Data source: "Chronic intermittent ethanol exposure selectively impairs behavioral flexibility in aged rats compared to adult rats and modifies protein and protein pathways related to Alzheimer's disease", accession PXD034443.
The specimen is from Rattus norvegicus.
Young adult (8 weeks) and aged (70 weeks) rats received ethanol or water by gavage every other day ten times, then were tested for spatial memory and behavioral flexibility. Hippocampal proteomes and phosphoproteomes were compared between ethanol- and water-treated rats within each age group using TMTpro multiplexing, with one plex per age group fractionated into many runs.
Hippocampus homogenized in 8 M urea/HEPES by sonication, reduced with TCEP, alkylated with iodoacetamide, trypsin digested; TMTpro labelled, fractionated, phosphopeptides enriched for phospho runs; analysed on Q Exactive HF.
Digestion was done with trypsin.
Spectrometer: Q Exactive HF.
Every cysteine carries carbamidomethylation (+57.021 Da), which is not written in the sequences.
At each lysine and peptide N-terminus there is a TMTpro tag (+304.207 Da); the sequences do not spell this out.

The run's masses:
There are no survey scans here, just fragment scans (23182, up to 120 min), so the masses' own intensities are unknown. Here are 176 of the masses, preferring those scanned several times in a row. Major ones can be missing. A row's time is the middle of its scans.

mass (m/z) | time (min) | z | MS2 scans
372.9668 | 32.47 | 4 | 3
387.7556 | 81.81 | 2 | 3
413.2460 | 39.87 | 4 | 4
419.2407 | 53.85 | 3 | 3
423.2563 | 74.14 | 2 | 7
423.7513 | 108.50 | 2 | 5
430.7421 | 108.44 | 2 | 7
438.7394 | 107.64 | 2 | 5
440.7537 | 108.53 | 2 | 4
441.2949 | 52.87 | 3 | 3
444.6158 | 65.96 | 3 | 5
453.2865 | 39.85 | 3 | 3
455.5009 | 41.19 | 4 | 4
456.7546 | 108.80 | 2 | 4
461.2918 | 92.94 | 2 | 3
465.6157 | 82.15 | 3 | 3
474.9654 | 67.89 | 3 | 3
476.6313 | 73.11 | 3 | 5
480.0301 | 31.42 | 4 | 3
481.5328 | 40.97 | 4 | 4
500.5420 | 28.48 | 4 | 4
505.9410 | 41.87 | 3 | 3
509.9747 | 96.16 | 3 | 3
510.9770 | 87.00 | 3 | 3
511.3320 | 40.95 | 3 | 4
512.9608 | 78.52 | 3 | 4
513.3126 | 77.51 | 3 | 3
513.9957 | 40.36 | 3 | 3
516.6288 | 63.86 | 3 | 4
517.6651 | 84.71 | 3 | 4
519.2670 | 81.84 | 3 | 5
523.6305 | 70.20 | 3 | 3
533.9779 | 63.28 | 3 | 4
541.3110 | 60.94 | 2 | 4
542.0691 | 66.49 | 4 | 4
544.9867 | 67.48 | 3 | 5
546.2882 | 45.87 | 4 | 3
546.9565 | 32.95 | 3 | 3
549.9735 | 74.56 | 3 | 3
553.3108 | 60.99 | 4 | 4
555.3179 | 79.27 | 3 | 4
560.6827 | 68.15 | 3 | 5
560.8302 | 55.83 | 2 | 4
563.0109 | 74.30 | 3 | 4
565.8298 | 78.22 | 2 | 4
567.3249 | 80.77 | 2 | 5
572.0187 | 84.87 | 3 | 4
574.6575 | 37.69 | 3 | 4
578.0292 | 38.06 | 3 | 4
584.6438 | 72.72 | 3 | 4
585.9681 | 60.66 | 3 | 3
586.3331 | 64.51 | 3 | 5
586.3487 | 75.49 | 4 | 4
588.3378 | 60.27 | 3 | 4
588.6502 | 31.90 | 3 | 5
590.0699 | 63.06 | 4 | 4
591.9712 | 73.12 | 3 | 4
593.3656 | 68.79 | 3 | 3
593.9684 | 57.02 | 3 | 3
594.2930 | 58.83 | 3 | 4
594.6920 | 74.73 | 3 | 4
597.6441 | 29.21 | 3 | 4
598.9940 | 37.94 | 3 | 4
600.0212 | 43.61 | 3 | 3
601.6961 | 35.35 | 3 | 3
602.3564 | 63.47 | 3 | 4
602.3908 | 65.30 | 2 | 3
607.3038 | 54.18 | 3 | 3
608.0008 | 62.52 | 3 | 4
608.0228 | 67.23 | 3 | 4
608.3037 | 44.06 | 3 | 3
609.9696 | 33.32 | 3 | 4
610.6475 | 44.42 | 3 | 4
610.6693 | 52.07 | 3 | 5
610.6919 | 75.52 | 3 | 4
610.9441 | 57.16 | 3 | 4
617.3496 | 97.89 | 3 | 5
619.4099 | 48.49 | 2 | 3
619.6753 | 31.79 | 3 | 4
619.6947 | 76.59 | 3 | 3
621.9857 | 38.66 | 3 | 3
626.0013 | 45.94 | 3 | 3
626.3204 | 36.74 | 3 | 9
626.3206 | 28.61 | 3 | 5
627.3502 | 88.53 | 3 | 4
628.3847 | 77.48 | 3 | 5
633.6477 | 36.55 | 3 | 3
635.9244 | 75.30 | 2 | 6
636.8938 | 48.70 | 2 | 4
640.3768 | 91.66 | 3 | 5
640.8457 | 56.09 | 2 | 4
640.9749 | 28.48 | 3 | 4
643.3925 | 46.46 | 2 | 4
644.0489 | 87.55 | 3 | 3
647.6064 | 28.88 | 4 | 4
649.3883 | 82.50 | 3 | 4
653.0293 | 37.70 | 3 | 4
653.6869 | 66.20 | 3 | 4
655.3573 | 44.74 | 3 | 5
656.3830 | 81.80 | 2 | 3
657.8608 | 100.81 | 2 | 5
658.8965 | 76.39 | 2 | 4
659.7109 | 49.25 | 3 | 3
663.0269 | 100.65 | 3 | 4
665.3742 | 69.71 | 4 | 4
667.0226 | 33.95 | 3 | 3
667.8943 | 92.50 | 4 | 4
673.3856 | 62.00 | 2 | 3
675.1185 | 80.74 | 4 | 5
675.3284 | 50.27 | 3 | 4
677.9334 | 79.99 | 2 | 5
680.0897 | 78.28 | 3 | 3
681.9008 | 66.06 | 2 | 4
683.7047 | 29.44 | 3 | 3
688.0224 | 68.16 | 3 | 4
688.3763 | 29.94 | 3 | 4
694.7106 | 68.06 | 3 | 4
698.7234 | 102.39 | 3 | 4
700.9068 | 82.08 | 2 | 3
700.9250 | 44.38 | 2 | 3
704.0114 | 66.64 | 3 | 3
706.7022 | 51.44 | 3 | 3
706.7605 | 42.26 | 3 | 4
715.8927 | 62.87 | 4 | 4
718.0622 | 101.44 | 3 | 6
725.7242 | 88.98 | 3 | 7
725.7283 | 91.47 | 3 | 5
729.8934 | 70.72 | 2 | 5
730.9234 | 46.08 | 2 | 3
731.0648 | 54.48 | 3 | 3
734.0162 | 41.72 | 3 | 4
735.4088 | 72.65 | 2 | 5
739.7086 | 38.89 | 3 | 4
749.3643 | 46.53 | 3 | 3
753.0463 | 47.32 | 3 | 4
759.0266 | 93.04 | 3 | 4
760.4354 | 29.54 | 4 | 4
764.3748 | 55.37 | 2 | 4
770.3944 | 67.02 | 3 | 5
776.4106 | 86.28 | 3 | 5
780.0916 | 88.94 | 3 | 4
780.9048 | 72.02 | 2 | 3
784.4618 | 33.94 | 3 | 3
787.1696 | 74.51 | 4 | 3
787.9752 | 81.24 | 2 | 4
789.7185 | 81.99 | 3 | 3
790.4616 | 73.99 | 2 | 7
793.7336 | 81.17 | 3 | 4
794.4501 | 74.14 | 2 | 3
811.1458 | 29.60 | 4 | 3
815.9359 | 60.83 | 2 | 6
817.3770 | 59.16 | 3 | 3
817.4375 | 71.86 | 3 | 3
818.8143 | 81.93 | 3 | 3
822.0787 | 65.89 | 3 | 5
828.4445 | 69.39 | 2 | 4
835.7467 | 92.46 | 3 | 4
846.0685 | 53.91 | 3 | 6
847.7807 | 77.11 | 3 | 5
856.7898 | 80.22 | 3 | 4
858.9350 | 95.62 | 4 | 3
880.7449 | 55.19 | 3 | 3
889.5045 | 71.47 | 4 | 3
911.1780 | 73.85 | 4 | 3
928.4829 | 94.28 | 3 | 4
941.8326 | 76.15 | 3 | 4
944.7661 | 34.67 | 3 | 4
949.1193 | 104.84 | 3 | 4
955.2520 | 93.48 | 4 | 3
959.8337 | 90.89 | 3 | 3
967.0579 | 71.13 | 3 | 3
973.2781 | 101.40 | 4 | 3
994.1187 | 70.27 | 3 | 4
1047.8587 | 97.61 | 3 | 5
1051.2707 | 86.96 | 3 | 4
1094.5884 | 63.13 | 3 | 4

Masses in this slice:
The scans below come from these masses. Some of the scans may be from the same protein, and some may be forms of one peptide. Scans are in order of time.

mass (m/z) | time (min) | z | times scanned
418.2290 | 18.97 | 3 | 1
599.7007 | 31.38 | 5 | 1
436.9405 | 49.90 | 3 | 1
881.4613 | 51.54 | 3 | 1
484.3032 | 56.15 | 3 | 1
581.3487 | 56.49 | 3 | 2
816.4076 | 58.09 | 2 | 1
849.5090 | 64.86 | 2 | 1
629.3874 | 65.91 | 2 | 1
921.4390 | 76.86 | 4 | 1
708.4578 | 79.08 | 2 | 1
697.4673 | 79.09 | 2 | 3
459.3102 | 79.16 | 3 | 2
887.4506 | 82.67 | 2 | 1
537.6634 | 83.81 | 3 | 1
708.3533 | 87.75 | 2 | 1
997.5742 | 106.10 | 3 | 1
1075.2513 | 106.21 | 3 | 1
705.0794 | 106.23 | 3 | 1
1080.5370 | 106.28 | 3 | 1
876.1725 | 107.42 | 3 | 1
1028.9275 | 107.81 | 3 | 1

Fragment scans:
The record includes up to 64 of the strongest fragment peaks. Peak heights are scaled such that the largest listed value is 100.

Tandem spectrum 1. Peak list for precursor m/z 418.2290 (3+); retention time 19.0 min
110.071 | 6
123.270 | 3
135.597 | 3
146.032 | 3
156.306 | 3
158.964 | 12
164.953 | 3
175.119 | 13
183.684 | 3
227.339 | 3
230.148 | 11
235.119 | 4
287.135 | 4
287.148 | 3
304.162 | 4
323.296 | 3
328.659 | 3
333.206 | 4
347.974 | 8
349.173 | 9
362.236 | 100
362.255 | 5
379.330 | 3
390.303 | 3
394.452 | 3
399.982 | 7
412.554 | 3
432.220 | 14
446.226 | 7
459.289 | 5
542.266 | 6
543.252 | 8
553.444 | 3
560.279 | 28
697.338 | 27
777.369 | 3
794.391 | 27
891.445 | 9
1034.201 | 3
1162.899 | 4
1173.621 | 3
Annotated peaks:
175.12 → y(1) +R
304.16 → y(2) +E
432.22 → y(3) +Q
560.28 → y(4) +Q
697.34 → y(5) +H
349.17 → y(5)²⁺
794.39 → y(6) +P
891.45 → y(7) +P
446.23 → y(7)²⁺
362.24 → b(1) +G
459.29 → b(2) +P
287.14 → y(2)-NH3
542.27 → y(4)-H2O
543.25 → y(4)-NH3
777.37 → y(6)-NH3
412.55 → precursor-NH3³⁺
235.12 → int PH
110.07 → imm H
Suggested sequence: GPPHQQER, 99%
Source protein: Sodium-driven chloride bicarbonate exchanger (Slc4a10, Q80ZA5)

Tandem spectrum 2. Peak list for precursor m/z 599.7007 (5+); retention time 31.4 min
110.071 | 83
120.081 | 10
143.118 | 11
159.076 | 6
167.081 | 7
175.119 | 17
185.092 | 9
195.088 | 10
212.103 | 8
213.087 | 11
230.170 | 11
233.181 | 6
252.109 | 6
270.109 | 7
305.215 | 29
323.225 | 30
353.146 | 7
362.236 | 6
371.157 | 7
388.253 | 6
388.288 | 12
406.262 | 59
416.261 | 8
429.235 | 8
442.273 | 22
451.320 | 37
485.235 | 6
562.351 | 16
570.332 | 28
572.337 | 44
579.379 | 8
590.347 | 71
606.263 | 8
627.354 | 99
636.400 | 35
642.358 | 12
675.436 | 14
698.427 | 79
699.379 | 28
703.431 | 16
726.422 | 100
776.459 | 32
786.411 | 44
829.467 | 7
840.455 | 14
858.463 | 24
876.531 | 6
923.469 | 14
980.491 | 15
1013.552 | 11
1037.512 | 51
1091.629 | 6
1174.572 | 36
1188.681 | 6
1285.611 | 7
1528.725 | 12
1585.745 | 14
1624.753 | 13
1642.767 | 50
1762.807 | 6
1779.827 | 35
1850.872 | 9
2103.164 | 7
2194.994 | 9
Annotated peaks:
175.12 → y(1) +R
416.26 → y(3) +LQ
642.36 → y(5) +PE
699.38 → y(6) +G
786.41 → y(7) +S
923.47 → y(8) +H
980.49 → y(9) +G
1037.51 → y(10) +G
1174.57 → y(11) +H
1528.73 → y(14) +PEQ
1585.75 → y(15) +G
1642.77 → y(16) +G
1779.83 → y(17) +H
1850.87 → y(18) +A
2194.99 → y(22)
406.26 → b(1) +T
590.35 → b(3) +PS
703.43 → b(4) +L
1285.61 → y(12)-NH3
1624.75 → y(16)-H2O
1762.81 → y(17)-NH3
572.34 → b(3)-H2O
562.35 → a(3)
675.44 → a(4)
159.08 → int GT
167.08 → int PS-H2O
185.09 → int PS
195.09 → int HG
212.10 → int GGP
213.09 → int PN[+0.9840]
252.11 → int HGG
270.11 → int PN[+0.9840]G
371.16 → int PN[+0.9840]GT
606.26 → int PEQHGG
110.07 → imm H
305.22 → whole tag
Suggested sequence: TPSLPN[+0.9840]GTAAHGGPEQHGGHSGPELQR, 90%
Source protein: Sodium-driven chloride bicarbonate exchanger (Slc4a10, Q80ZA5)

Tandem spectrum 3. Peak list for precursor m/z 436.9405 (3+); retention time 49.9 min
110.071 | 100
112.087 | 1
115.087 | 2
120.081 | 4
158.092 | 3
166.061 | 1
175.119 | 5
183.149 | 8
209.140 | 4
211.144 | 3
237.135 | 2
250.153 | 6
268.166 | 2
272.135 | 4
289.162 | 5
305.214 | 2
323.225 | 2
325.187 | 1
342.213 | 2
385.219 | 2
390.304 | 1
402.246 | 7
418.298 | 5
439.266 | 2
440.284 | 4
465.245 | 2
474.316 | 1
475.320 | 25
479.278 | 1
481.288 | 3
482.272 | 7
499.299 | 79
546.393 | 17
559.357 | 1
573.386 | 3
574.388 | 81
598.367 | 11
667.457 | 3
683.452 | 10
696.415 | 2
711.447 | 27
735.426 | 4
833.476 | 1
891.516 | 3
Annotated peaks:
175.12 → y(1) +R
289.16 → y(3) +GG
402.25 → y(4) +L
499.30 → y(5) +P
250.15 → y(5)²⁺
598.37 → y(6) +V
735.43 → y(7) +H
891.52 → y(9) +GV
418.30 → b(1) +I
475.32 → b(2) +G
574.39 → b(3) +V
711.45 → b(4) +H
158.09 → y(1)-NH3
272.14 → y(3)-NH3
385.22 → y(4)-NH3
482.27 → y(5)-NH3
390.30 → a(1)
546.39 → a(3)
683.45 → a(4)
183.15 → int PL-CO
209.14 → int VH-CO
211.14 → int PL
237.14 → int VH
268.17 → int PLG
325.19 → int PLGG
110.07 → imm H
112.09 → imm R-NH3
305.21 → whole tag
Suggested sequence: IGVHVPLGGR, 99%
Source protein: Sodium-driven chloride bicarbonate exchanger (Slc4a10, Q80ZA5)

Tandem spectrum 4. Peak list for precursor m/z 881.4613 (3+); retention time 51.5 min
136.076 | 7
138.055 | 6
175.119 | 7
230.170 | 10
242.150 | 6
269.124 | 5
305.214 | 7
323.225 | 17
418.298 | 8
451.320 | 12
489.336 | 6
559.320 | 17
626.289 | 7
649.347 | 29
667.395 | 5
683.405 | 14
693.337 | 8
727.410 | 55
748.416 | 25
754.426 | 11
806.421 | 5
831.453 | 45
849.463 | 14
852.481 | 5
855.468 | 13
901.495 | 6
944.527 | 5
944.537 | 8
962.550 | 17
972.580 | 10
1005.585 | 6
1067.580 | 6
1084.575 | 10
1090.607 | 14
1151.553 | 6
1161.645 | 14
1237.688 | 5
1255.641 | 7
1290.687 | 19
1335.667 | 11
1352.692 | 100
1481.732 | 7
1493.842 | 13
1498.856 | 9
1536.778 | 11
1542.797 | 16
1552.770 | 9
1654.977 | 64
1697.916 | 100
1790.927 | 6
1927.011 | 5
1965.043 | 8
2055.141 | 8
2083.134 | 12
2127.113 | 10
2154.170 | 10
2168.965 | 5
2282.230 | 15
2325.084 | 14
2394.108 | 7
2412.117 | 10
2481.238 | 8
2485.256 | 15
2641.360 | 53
Annotated peaks:
175.12 → y(1) +R
559.32 → y(5)
727.41 → y(7) +PA
855.47 → y(8) +Q
1084.58 → y(10) +TQ
1255.64 → y(12) +GN
1352.69 → y(13) +P
1481.73 → y(14) +E
1552.77 → y(15) +A
649.35 → b(4)
748.42 → b(5) +V
849.46 → b(6) +T
962.55 → b(7) +L
1090.61 → b(8) +Q
1161.65 → b(9) +A
1290.69 → b(10) +E
1335.67 → y(13)-NH3
831.45 → b(6)-H2O
944.54 → b(7)-H2O
242.15 → int LQ
269.12 → int PGN
626.29 → int PGNTQQ
305.21 → whole tag
Suggested sequence: AGTDVTLQAEPGNTQQPAPSTVR, 99%
Source protein: Methenyltetrahydrofolate synthase domain-containing protein (Mthfsd, A0ABK0LWI4)

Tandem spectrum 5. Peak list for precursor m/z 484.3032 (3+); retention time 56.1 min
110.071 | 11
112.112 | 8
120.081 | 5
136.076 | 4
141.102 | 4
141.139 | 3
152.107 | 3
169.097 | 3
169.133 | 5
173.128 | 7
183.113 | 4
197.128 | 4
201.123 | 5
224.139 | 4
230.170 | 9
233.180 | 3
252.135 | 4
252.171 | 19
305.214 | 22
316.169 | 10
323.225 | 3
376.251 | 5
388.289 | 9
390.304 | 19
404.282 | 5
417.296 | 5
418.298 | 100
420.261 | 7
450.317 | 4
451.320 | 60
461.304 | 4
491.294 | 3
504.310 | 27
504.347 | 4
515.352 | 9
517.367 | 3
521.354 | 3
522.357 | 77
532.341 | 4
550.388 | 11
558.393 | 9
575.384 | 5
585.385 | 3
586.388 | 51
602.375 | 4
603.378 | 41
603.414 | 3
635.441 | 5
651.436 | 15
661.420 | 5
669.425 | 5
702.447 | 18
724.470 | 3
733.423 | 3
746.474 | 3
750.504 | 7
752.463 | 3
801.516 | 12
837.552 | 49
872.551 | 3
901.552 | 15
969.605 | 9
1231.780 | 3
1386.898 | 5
Annotated peaks:
451.32 → y(1) +K
522.36 → y(2) +A
635.44 → y(3) +I
418.30 → b(1) +I
515.35 → b(2) +P
586.39 → b(3) +A
733.42 → b(4) +M[+15.9949]
504.35 → y(2)-H2O
801.52 → y(5)-CH4SO
872.55 → y(6)-CH4SO
969.61 → y(7)-CH4SO
669.43 → b(4)-CH4SO
752.46 → b(5)-CH4SO
390.30 → a(1)
558.39 → a(3)
141.10 → int PA-CO
169.10 → int PA
169.13 → int T[-18.0106]I-CO
197.13 → int T[-18.0106]I
305.21 → whole tag
Suggested sequence: IPAM[+15.9949]T[-18.0106]IAK, 90%
Source protein: 60 kDa heat shock protein, mitochondrial (Hspd1, P63039)

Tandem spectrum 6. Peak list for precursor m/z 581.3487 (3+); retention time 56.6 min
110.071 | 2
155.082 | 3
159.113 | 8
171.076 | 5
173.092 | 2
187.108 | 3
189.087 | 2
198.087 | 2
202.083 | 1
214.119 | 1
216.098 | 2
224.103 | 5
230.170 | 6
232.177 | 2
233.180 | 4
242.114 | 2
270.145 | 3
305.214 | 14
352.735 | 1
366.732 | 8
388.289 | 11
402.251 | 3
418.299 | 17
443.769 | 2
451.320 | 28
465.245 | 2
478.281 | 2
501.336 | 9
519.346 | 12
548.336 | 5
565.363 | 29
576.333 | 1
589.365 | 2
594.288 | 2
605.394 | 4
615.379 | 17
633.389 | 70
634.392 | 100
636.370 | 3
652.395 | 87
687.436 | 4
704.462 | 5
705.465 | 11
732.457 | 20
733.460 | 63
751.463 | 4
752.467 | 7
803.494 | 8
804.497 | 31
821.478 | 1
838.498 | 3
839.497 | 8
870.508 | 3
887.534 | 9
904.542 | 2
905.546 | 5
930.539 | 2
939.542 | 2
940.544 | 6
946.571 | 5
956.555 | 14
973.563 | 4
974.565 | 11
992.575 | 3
Annotated peaks:
451.32 → y(1) +K
565.36 → y(2) +N
652.40 → y(3) +S
751.46 → y(4) +V
838.50 → y(5) +S
939.54 → y(6) +T
418.30 → b(1) +L
519.35 → b(2) +T
633.39 → b(3) +N
732.46 → b(4) +V
803.49 → b(5) +A
904.54 → b(6) +T
548.34 → y(2)-NH3
992.58 → y(7)-H2O
501.34 → b(2)-H2O
615.38 → b(3)-H2O
973.56 → b(7)-H2O
605.39 → a(3)
704.46 → a(4)
155.08 → int AT-H2O
159.11 → int SV-CO
171.08 → int TS-H2O
173.09 → int AT
187.11 → int SV
189.09 → int TS
198.09 → int TN-H2O
202.08 → int SN
214.12 → int NV
216.10 → int TN
305.21 → whole tag
Suggested sequence: LTNVATSVSNK, 99%
Source protein: Vesicular inhibitory amino acid transporter (Slc32a1, O35458)

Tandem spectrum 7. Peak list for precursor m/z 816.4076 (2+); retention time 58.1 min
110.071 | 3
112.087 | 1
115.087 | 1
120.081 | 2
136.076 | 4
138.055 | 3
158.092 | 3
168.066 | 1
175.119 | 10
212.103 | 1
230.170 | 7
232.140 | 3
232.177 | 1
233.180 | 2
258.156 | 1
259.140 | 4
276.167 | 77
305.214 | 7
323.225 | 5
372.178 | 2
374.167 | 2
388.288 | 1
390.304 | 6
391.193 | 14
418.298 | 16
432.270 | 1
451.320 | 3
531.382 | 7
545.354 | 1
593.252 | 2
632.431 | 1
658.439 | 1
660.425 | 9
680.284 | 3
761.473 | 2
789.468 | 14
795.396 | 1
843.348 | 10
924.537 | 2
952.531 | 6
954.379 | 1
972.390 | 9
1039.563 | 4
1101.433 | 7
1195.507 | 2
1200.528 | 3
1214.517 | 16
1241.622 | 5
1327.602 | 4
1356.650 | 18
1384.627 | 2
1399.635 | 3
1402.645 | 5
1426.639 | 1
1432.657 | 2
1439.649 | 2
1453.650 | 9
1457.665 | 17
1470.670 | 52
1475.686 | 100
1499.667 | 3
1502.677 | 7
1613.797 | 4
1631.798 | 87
Annotated peaks:
175.12 → y(1) +R
276.17 → y(2) +T
391.19 → y(3) +D
593.25 → y(5) +SD
680.28 → y(6) +S
843.35 → y(7) +Y
972.39 → y(8) +E
1101.43 → y(9) +E
1214.52 → y(10) +L
418.30 → b(1) +L
531.38 → b(2) +L
660.43 → b(3) +E
789.47 → b(4) +E
952.53 → b(5) +Y
1039.56 → b(6) +S
1241.62 → b(8) +SD
1356.65 → b(9) +D
158.09 → y(1)-NH3
258.16 → y(2)-H2O
259.14 → y(2)-NH3
374.17 → y(3)-NH3
954.38 → y(8)-H2O
390.30 → a(1)
632.43 → a(3)
761.47 → a(4)
924.54 → a(5)
1631.80 → precursor
372.18 → int LEE
112.09 → imm R-NH3
136.08 → imm Y
305.21 → whole tag
Suggested sequence: LLEEYSSDDTR, 99%
Source protein: Utrophin (Utrn, G3V7L1)

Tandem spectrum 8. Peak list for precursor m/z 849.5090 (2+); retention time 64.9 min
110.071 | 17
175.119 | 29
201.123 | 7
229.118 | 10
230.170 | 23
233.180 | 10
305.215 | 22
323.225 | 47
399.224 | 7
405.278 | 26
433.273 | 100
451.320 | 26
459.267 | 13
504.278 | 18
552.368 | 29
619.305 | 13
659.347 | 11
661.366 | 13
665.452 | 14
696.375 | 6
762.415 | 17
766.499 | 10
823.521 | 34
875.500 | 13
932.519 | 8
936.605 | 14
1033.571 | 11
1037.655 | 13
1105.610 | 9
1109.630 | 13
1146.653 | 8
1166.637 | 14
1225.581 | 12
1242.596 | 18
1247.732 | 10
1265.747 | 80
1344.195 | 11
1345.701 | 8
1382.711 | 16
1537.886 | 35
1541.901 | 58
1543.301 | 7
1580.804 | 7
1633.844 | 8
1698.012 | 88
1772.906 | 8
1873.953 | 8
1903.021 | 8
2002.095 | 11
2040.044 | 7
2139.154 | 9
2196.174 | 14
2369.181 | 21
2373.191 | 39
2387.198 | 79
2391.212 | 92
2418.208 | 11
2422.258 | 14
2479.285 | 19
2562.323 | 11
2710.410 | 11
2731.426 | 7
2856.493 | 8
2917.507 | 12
Annotated peaks:
451.32 → y(1) +K
552.37 → y(2) +T
665.45 → y(3) +I
766.50 → y(4) +T
823.52 → y(5) +G
936.61 → y(6) +L
1037.66 → y(7) +T
1265.75 → y(9) +PM
433.27 → b(1) +Q
661.37 → b(3) +PM
762.42 → b(4) +T
875.50 → b(5) +L
932.52 → b(6) +G
1033.57 → b(7) +T
1146.65 → b(8) +I
1247.73 → y(9)-H2O
405.28 → a(1)
1698.01 → precursor
305.22 → whole tag
Suggested sequence: QPMTLGTITK, 99%
Source protein: BCAS3 microtubule associated cell migration factor (Bcas3, A0A8I6GK77)

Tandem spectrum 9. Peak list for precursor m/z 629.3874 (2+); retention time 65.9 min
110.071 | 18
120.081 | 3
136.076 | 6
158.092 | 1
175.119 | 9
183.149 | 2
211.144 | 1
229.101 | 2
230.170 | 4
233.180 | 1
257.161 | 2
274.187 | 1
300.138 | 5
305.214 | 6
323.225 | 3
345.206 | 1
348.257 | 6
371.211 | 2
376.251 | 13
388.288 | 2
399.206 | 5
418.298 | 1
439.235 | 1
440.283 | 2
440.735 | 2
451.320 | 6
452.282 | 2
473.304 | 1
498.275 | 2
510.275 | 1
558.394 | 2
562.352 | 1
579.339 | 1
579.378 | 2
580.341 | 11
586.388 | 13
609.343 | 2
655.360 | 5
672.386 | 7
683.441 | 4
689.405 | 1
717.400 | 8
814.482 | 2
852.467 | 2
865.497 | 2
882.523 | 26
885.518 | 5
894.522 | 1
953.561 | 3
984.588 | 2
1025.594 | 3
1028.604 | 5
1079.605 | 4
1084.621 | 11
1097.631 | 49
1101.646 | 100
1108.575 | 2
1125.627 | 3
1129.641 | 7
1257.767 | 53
Annotated peaks:
175.12 → y(1) +R
274.19 → y(2) +V
672.39 → y(6)
882.52 → y(8) +PI
376.25 → b(1) +A
473.30 → b(2) +P
586.39 → b(3) +I
683.44 → b(4) +P
814.48 → b(5) +M
885.52 → b(6) +A
984.59 → b(7) +V
158.09 → y(1)-NH3
257.16 → y(2)-NH3
655.36 → y(6)-NH3
865.50 → y(8)-NH3
348.26 → a(1)
558.39 → a(3)
1257.77 → precursor
300.14 → int PMA
399.21 → int PMAV
439.24 → int PIPM
498.28 → int PMAVV
510.28 → int PIPMA
609.34 → int PIPMAV
305.21 → whole tag
Suggested sequence: APIPMAVVR, 99%
Source protein: Adhesion G protein-coupled receptor L3 (Adgrl3, Q9Z173)

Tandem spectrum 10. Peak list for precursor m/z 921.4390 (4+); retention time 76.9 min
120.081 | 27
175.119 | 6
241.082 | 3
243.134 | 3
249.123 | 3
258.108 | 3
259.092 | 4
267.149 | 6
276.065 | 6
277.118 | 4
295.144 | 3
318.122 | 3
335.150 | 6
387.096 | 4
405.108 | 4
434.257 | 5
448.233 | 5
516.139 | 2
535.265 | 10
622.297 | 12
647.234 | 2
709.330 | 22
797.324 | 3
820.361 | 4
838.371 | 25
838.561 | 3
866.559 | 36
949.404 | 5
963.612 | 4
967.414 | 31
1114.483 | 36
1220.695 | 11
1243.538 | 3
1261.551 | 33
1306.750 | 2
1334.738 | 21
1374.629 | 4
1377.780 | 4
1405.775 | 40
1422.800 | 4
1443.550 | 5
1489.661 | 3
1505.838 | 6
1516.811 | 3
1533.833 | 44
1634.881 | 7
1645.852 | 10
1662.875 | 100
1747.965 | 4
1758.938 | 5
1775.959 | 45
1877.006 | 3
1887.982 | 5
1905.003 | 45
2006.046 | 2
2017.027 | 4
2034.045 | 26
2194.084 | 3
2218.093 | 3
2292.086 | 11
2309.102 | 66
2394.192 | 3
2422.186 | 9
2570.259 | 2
Annotated peaks:
175.12 → y(1) +R
335.15 → y(2) +C
448.23 → y(3) +L
535.27 → y(4) +S
622.30 → y(5) +S
709.33 → y(6) +S
838.37 → y(7) +E
967.41 → y(8) +E
1114.48 → y(9) +F
1261.55 → y(10) +F
1374.63 → y(11) +I
1489.66 → y(12) +D
434.26 → b(1) +E
866.56 → b(2) +K
963.61 → b(3) +P
1220.70 → b(5) +PC
1334.74 → b(6) +N
1405.78 → b(7) +A
1533.83 → b(8) +Q
1662.88 → b(9) +E
1775.96 → b(10) +L
1905.00 → b(11) +E
2034.05 → b(12) +E
2194.08 → b(13) +C
2309.10 → b(14) +D
2422.19 → b(15) +I
318.12 → y(2)-NH3
820.36 → y(7)-H2O
949.40 → y(8)-H2O
1243.54 → y(10)-H2O
1516.81 → b(8)-NH3
1645.85 → b(9)-NH3
1758.94 → b(10)-NH3
1887.98 → b(11)-NH3
2017.03 → b(12)-NH3
2292.09 → b(14)-NH3
838.56 → a(2)
1306.75 → a(6)
1377.78 → a(7)
1505.84 → a(8)
1634.88 → a(9)
1747.97 → a(10)
1877.01 → a(11)
2006.05 → a(12)
2394.19 → a(15)
241.08 → int EE-H2O
243.13 → int EL
249.12 → int FE-CO
258.11 → int QE
259.09 → int EE
267.15 → int FF-CO
276.07 → int CD
277.12 → int FE
295.14 → int FF
387.10 → int ECD-H2O
405.11 → int ECD
120.08 → imm F
Suggested sequence: EKPPCNAQELEECDIFFEESSSLCR, 99%
Source protein: NudC domain-containing protein 1 (Nudcd1, A0A9K3Y8F7)

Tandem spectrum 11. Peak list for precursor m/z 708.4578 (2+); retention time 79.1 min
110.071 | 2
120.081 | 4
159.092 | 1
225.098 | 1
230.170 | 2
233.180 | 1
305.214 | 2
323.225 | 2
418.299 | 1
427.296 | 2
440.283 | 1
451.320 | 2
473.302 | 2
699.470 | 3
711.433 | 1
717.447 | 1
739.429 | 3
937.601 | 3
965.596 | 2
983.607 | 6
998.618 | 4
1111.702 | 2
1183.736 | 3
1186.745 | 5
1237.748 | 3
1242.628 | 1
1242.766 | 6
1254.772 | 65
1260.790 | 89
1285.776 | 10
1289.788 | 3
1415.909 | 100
Annotated peaks:
451.32 → y(1) +K
998.62 → y(6)
418.30 → b(1) +I
739.43 → b(4) +GIE[+21.9819]
965.60 → b(6) +II
711.43 → a(4)
937.60 → a(6)
1415.91 → precursor
305.21 → whole tag
Suggested sequence: IGIEIIK with a sodium ion in place of a proton (+21.982 Da) (unlocalised), 35% / other, 65%
Source protein: 60 kDa heat shock protein, mitochondrial (Hspd1, P63039), if the peptide is right

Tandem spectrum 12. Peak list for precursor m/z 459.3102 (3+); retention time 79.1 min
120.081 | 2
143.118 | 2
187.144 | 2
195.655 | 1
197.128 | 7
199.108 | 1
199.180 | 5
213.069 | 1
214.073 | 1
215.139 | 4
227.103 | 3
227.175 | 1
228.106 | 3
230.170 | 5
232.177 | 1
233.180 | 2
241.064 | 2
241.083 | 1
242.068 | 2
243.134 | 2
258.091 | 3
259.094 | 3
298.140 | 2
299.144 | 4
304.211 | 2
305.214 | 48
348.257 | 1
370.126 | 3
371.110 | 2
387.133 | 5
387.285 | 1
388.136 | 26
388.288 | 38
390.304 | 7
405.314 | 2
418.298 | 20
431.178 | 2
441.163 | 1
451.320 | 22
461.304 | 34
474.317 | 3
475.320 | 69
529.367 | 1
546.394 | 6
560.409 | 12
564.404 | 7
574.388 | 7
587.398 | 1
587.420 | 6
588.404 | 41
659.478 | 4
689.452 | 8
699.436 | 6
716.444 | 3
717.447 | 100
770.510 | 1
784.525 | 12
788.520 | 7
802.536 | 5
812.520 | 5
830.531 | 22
Annotated peaks: nothing assigned
Suggested sequence: unknown

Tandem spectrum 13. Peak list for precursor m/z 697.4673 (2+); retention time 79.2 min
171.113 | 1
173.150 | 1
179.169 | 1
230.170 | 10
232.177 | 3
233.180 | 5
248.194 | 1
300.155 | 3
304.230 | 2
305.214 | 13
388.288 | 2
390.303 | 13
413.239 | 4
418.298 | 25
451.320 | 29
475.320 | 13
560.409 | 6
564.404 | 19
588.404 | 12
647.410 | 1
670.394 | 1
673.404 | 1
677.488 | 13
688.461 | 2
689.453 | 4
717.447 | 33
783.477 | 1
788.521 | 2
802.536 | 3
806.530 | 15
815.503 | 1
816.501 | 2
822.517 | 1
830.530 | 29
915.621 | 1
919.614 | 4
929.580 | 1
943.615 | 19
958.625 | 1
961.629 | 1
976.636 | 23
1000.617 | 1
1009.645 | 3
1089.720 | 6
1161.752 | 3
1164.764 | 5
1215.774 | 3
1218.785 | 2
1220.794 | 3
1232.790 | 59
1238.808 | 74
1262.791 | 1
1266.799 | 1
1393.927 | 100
Annotated peaks:
451.32 → y(1) +K
564.40 → y(2) +I
677.49 → y(3) +I
806.53 → y(4) +E
919.61 → y(5) +I
976.64 → y(6) +G
418.30 → b(1) +I
475.32 → b(2) +G
588.40 → b(3) +I
717.45 → b(4) +E
830.53 → b(5) +I
943.62 → b(6) +I
788.52 → y(4)-H2O
958.63 → y(6)-H2O
390.30 → a(1)
560.41 → a(3)
689.45 → a(4)
802.54 → a(5)
915.62 → a(6)
688.46 → precursor-H2O²⁺
1393.93 → precursor
171.11 → int GI
300.16 → int GIE
413.24 → int GIEI
305.21 → whole tag
Suggested sequence: IGIEIIK, 99%
Source protein: 60 kDa heat shock protein, mitochondrial (Hspd1, P63039)

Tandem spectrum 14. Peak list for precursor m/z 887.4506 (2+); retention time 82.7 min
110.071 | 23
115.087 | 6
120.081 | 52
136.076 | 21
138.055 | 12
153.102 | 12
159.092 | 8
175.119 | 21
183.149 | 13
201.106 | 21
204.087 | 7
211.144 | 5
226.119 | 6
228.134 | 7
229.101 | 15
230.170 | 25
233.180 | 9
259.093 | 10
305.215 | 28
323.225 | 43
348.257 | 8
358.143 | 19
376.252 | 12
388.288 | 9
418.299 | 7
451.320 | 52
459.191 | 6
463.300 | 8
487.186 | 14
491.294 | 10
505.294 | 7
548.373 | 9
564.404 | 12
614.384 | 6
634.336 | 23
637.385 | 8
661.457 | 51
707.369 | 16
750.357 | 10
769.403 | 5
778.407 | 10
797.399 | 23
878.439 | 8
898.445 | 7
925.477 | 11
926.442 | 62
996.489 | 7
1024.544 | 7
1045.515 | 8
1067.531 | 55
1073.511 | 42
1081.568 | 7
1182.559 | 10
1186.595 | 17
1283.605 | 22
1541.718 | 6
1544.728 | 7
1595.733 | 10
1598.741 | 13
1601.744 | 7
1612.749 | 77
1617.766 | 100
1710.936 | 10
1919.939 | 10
Annotated peaks:
175.12 → y(1) +R
750.36 → y(7)
996.49 → y(9) +FV
1067.53 → y(10) +A
1182.56 → y(11) +D
1283.61 → y(12) +T
491.29 → b(1) +W
707.37 → b(3) +TD
778.41 → b(4) +A
925.48 → b(5) +F
1024.54 → b(6) +V
1081.57 → b(7) +G
463.30 → a(1)
878.44 → precursor-H2O²⁺
120.08 → imm F
159.09 → imm W
305.22 → whole tag
Suggested sequence: WTDAFVGLSTCGR, 99%
Source protein: Carbohydrate deacetylase (Ydjc, G3V683)

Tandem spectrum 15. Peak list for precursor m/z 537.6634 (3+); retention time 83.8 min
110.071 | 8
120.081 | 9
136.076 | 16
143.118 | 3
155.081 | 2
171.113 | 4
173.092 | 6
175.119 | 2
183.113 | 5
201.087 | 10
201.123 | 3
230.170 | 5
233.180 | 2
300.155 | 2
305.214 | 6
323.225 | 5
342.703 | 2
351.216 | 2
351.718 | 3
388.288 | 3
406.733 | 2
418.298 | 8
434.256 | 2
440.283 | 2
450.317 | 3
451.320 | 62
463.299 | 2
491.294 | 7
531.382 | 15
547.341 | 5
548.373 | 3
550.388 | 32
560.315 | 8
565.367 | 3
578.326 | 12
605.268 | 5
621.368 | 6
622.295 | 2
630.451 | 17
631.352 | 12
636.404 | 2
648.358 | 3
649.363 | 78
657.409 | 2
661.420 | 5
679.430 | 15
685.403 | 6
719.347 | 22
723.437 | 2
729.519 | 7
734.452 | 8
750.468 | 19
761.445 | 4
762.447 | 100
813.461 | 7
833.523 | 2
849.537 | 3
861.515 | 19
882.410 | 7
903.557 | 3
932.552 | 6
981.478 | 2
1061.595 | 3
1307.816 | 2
Annotated peaks:
451.32 → y(1) +K
550.39 → y(2) +V
679.43 → y(3) +E
750.47 → y(4) +A
849.54 → y(5) +V
491.29 → b(1) +W
578.33 → b(2) +S
649.36 → b(3) +A
762.45 → b(4) +L
861.52 → b(5) +V
932.55 → b(6) +A
1061.60 → b(7) +E
661.42 → y(3)-H2O
560.32 → b(2)-H2O
631.35 → b(3)-H2O
463.30 → a(1)
621.37 → a(3)
734.45 → a(4)
833.52 → a(5)
143.12 → int VA-CO
171.11 → int VA
173.09 → int AE-CO
201.09 → int AE
300.16 → int VAE
305.21 → whole tag
Suggested sequence: WSALVAEVK, 99%
Source protein: Utrophin (Utrn, G3V7L1)

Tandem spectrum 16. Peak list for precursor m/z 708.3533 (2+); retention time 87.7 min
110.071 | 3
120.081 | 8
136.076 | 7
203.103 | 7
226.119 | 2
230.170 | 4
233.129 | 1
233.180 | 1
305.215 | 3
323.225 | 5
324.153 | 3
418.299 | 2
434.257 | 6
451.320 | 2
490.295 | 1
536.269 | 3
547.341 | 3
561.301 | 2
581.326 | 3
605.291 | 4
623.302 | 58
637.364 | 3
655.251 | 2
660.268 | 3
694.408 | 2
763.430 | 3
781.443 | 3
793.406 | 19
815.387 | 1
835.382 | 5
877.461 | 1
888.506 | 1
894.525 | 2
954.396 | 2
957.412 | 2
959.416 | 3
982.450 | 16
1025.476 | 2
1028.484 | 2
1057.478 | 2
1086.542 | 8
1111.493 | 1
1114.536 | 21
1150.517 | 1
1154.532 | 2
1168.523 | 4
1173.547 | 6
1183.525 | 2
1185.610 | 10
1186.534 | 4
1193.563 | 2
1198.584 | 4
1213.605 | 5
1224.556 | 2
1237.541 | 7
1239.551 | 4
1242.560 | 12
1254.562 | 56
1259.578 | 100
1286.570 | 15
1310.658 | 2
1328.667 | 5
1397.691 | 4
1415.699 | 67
Annotated peaks:
203.10 → y(2) +PS
623.30 → y(6)
835.38 → y(8) +PD
982.45 → y(9) +F
434.26 → b(1) +E
581.33 → b(2) +F
793.41 → b(4) +PD
1114.54 → b(7) +LGE[+21.9819]
1213.61 → b(8) +V
1310.66 → b(9) +P
605.29 → y(6)-H2O
1086.54 → a(7)
1185.61 → a(8)
1415.70 → precursor
120.08 → imm F
305.22 → whole tag
Suggested sequence: EFPDLGEVPS and a sodium ion in place of a proton (+21.982 Da), position not fixed by the fragments, 90%
Source protein: NCK interacting protein with SH3 domain (Nckipsd, D3ZWX4)

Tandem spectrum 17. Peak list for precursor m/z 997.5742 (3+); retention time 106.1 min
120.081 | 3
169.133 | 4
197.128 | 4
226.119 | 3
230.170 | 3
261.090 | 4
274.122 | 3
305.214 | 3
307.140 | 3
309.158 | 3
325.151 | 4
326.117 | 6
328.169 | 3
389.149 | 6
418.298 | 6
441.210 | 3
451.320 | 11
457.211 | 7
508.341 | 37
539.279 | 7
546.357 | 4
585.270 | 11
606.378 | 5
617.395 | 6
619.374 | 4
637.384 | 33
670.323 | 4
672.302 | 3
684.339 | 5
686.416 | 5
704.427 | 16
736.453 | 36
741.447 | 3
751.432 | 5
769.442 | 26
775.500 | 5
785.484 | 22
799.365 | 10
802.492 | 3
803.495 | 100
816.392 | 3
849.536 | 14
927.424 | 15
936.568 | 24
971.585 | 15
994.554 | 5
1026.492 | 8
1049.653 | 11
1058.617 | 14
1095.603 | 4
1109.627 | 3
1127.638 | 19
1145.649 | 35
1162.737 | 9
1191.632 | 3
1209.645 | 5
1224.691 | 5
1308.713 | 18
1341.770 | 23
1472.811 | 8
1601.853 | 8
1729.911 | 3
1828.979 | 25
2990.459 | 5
Annotated peaks:
451.32 → y(1) +K
508.34 → y(2) +G
637.38 → y(3) +E
736.45 → y(4) +V
849.54 → y(5) +L
936.57 → y(6) +S
1049.65 → y(7) +L
1162.74 → y(8) +L
418.30 → b(1) +I
546.36 → b(2) +Q
617.40 → b(3) +A
704.43 → b(4) +S
803.50 → b(5) +V
971.59 → b(7) +PA
1058.62 → b(8) +S
1145.65 → b(9) +S
1341.77 → b(11) +PV
1472.81 → b(12) +M
1601.85 → b(13) +E
1729.91 → b(14) +Q
1828.98 → b(15) +V
619.37 → y(3)-H2O
686.42 → b(4)-H2O
785.48 → b(5)-H2O
1127.64 → b(9)-H2O
1224.69 → b(10)-H2O
775.50 → a(5)
169.13 → int VP-CO
197.13 → int VP
261.09 → int ME
328.17 → int PVM
389.15 → int MEQ
457.21 → int PVME
539.28 → int PASSPV
585.27 → int PVMEQ
684.34 → int PVMEQV
305.21 → whole tag
Suggested sequence: IQASVPASSPVMEQVLLSLVEGK, 99%
Source protein: NCK interacting protein with SH3 domain (Nckipsd, D3ZWX4)

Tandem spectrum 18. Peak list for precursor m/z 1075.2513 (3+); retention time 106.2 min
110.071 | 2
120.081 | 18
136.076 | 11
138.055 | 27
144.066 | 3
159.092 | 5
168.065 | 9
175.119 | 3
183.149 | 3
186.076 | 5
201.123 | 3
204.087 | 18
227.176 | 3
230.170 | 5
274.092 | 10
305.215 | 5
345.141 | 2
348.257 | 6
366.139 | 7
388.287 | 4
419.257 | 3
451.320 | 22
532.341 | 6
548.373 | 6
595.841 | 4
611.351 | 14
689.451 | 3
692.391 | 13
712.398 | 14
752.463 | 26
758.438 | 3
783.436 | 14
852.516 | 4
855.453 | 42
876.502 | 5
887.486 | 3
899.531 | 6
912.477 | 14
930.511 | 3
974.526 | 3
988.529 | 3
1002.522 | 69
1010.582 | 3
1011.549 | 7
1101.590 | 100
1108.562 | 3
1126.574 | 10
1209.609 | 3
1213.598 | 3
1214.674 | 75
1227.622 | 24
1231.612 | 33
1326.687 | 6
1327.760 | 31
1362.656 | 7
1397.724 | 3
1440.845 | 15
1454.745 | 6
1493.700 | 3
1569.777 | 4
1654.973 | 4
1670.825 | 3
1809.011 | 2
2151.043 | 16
Annotated peaks:
451.32 → y(1) +K
611.35 → y(2) +C
712.40 → y(3) +T
783.44 → y(4) +A
912.48 → y(5) +E
1011.55 → y(6) +V
1126.57 → y(7) +D
1227.62 → y(8) +T
1326.69 → y(9) +V
1397.72 → y(10) +A
1454.75 → y(11) +G
1569.78 → y(12) +D
1670.83 → y(13) +T
692.39 → b(4)
855.45 → b(5) +Y
1002.52 → b(6) +F
1101.59 → b(7) +V
1214.67 → b(8) +L
1327.76 → b(9) +L
1440.85 → b(10) +L
1654.97 → b(12) +LT
1108.56 → y(7)-H2O
1209.61 → y(8)-H2O
1809.01 → b(14)-H2O
974.53 → a(6)
201.12 → int VT
227.18 → int LL
345.14 → int TDGA
120.08 → imm F
136.08 → imm Y
305.22 → whole tag
Suggested sequence: TASQYFVLLLLTDGAVTDVEATCK, 99%
Source protein: Copine-1 (Cpne1, D4A1R8)

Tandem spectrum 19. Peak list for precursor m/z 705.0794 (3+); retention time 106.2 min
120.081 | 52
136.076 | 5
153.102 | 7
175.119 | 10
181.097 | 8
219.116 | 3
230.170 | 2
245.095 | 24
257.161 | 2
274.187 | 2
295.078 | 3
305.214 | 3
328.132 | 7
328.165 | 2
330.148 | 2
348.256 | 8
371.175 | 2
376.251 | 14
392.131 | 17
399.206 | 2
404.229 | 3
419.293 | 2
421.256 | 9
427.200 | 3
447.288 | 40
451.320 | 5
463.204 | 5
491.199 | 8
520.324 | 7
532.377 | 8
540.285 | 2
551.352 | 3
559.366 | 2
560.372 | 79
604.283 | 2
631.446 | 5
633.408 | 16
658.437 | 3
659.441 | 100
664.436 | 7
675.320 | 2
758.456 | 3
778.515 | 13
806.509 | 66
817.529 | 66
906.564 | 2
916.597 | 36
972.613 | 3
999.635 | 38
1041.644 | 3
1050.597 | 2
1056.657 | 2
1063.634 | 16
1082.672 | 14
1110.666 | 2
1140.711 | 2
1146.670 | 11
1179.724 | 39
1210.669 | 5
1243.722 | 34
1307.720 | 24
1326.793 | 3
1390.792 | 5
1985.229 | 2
Annotated peaks:
175.12 → y(1) +R
274.19 → y(2) +V
421.26 → y(3) +F
520.32 → y(4) +V
633.41 → y(5) +L
817.53 → y(7) +LA
916.60 → y(8) +V
1063.63 → y(9) +M[+15.9949]
1210.67 → y(10) +M[+15.9949]
1307.72 → y(11) +P
376.25 → b(1) +A
447.29 → b(2) +A
560.37 → b(3) +I
659.44 → b(4) +V
806.51 → b(5) +F
1050.60 → b(7) +PM[+15.9949]
257.16 → y(2)-NH3
404.23 → y(3)-NH3
999.64 → y(9)-CH4SO
1146.67 → y(10)-CH4SO
1243.72 → y(11)-CH4SO
1390.79 → y(12)-CH4SO
348.26 → a(1)
419.29 → a(2)
532.38 → a(3)
631.45 → a(4)
778.52 → a(5)
245.10 → int PM[+15.9949]
295.08 → int M[+15.9949]M[+15.9949]
392.13 → int PM[+15.9949]M[+15.9949]
491.20 → int PM[+15.9949]M[+15.9949]V
604.28 → int PM[+15.9949]M[+15.9949]VL
675.32 → int PM[+15.9949]M[+15.9949]VLA
120.08 → imm F
305.21 → whole tag
Suggested sequence: AAIVFPM[+15.9949]M[+15.9949]VLALVFVR, 99%
Source protein: Sodium-driven chloride bicarbonate exchanger (Slc4a10, Q80ZA5) (or a close relative)

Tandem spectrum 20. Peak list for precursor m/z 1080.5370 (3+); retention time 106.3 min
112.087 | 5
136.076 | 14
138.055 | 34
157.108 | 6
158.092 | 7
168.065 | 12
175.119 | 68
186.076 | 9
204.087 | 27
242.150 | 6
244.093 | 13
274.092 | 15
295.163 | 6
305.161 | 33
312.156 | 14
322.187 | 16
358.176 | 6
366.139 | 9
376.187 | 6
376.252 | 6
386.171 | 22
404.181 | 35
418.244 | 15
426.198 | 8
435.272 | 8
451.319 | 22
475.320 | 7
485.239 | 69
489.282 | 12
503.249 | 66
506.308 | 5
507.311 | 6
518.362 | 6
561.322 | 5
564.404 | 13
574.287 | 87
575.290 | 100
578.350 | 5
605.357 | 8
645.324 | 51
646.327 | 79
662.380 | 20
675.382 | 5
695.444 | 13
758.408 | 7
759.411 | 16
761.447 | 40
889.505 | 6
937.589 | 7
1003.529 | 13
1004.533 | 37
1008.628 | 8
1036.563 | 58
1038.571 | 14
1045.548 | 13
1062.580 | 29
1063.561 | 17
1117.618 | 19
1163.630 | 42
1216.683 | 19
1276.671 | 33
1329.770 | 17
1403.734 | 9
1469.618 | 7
Annotated peaks:
295.16 → y(2) +YI
376.25 → b(1) +A
605.36 → b(3) +TQ
662.38 → b(4) +G
761.45 → b(5) +V
889.51 → b(6) +Q
1004.53 → b(7) +D
1117.62 → b(8) +I
1216.68 → b(9) +V
1329.77 → b(10) +L
136.08 → imm Y
Suggested sequence: ATQGVQDIVLPPTTVGPEADDMEEFYI, 90%
Source protein: Family with sequence similarity 124 member A (Fam124a, A0A0G2JV50)

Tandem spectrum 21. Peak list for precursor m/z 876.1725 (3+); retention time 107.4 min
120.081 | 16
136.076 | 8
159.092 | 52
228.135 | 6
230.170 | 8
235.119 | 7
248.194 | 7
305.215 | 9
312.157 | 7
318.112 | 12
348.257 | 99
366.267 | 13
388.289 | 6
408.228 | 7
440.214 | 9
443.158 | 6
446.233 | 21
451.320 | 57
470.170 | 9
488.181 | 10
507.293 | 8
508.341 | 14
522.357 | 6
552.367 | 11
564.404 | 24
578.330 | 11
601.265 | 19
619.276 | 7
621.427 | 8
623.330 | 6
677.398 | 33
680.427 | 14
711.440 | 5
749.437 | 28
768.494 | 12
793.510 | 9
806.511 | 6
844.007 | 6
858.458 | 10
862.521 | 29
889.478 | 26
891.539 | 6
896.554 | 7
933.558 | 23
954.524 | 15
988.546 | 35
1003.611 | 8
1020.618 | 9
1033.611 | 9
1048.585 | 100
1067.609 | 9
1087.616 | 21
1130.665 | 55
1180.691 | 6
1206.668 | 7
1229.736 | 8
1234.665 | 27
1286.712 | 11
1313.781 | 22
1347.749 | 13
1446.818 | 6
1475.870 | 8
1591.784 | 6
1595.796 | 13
Annotated peaks:
451.32 → y(1) +K
564.40 → y(2) +L
711.44 → y(3) +M[+15.9949]
954.52 → y(5) +DQ
1067.61 → y(6) +I
1180.69 → y(7) +L
749.44 → b(4)
862.52 → b(5) +L
933.56 → b(6) +A
1048.59 → b(7) +D
1234.67 → b(8) +W
1347.75 → b(9) +L
1446.82 → b(10) +V
1003.61 → y(6)-CH4SO
1206.67 → a(8)
159.09 → imm W
305.22 → whole tag
Suggested sequence: TITELADWLVLIDQM[+15.9949]LK, 99%
Source protein: Utrophin (Utrn, G3V7L1)

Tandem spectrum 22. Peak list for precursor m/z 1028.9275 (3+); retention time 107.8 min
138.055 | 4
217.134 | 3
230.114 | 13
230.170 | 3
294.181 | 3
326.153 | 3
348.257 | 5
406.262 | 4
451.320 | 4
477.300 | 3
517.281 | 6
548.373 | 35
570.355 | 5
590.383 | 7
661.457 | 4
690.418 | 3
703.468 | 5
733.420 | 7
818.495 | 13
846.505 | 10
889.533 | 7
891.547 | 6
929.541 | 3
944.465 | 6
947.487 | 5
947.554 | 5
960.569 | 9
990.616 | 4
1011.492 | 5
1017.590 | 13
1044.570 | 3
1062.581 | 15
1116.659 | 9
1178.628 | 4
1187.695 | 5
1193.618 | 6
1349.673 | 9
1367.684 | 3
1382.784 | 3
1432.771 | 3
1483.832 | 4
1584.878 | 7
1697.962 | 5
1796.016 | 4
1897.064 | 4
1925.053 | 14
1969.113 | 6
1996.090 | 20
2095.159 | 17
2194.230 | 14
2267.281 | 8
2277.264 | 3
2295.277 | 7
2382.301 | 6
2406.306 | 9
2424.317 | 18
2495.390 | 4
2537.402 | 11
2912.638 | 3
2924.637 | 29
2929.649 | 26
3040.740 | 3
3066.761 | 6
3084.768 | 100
Annotated peaks:
451.32 → y(1) +K
548.37 → y(2) +P
661.46 → y(3) +I
891.55 → y(5) +TE
990.62 → y(6) +V
1382.78 → y(10)
1483.83 → y(11) +T
1584.88 → y(12) +T
1697.96 → y(13) +L
1969.11 → y(16) +ASL
2267.28 → y(20)
2382.30 → y(21) +D
2495.39 → y(22) +L
406.26 → b(1) +T
477.30 → b(2) +A
590.38 → b(3) +L
703.47 → b(4) +L
818.50 → b(5) +D
889.53 → b(6) +A
960.57 → b(7) +A
1017.59 → b(8) +G
1116.66 → b(9) +V
1187.70 → b(10) +A
1925.05 → b(17)
1996.09 → b(18) +A
2095.16 → b(19) +V
2194.23 → b(20) +V
2295.28 → b(21) +T
2424.32 → b(22) +E
2537.40 → b(23) +I
733.42 → y(11)-H2O²⁺
2277.26 → b(21)-H2O
2406.31 → b(22)-H2O
1897.06 → a(17)
3084.77 → precursor
Suggested sequence: TALLDAAGVASLLTTAEAVVTEIPK with a sodium ion in place of a proton (+21.982 Da); the site is not settled, 90%
Source protein: 60 kDa heat shock protein, mitochondrial (Hspd1, P63039)

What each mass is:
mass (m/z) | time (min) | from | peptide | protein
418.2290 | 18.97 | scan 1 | GPPHQQER | Slc4a10
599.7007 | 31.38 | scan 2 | TPSLPN[+0.9840]GTAAHGGPEQHGGHSGPELQR | Slc4a10
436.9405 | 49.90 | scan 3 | IGVHVPLGGR | Slc4a10
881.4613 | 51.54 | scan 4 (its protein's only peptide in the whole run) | AGTDVTLQAEPGNTQQPAPSTVR | Mthfsd (rests on one peptide)
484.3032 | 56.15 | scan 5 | IPAM[+15.9949]T[-18.0106]IAK | Hspd1
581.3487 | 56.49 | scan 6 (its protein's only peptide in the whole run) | LTNVATSVSNK | Slc32a1 (rests on one peptide)
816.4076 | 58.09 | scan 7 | LLEEYSSDDTR | Utrn
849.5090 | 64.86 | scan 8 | QPMTLGTITK | Bcas3
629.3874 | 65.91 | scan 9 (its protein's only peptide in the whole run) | APIPMAVVR | Adgrl3 (rests on one peptide)
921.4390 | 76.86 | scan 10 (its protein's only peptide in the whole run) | EKPPCNAQELEECDIFFEESSSLCR | Nudcd1 (rests on one peptide)
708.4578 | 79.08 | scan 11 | IGIEIIK with a sodium ion in place of a proton (+21.982 Da) (unlocalised) (only a guess) | Hspd1, if the peptide is right
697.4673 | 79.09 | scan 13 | IGIEIIK | Hspd1
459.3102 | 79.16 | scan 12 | not assigned | -
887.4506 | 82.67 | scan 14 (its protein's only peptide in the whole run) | WTDAFVGLSTCGR | Ydjc (rests on one peptide)
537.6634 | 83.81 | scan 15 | WSALVAEVK | Utrn
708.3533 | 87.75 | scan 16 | EFPDLGEVPS and a sodium ion in place of a proton (+21.982 Da), position not fixed by the fragments | Nckipsd
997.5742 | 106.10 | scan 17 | IQASVPASSPVMEQVLLSLVEGK | Nckipsd
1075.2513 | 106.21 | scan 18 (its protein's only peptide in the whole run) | TASQYFVLLLLTDGAVTDVEATCK | Cpne1 (rests on one peptide)
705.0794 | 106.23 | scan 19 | AAIVFPM[+15.9949]M[+15.9949]VLALVFVR | Slc4a10 (or a close relative)
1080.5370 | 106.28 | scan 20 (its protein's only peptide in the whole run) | ATQGVQDIVLPPTTVGPEADDMEEFYI | Fam124a (rests on one peptide)
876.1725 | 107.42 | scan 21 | TITELADWLVLIDQM[+15.9949]LK | Utrn
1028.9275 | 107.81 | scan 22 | TALLDAAGVASLLTTAEAVVTEIPK with a sodium ion in place of a proton (+21.982 Da) (unlocalised) | Hspd1

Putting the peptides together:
- Scans 1, 2, 3 and 19: 4 peptides of Sodium-driven chloride bicarbonate exchanger (Slc4a10, Q80ZA5). These scans cover residues 50-59, 307-314, 451-477 and 1004-1019 of its 1117 residues. 1 of the peptides could also come from a close relative.
- Scans 5, 13 and 22: 3 peptides of 60 kDa heat shock protein, mitochondrial (Hspd1, P63039). These scans cover residues 463-469, 474-481 and 527-551 of its 573 residues. Scan 11 may belong here too.
- Scans 7, 15 and 21: 3 peptides of Utrophin (Utrn, G3V7L1). These scans cover residues 2055-2063, 2221-2237 and 2388-2398 of its 3419 residues.
- Scans 16 and 17: 2 peptides of NCK interacting protein with SH3 domain (Nckipsd, D3ZWX4). These scans cover residues 391-413 and 762-771 of its 771 residues.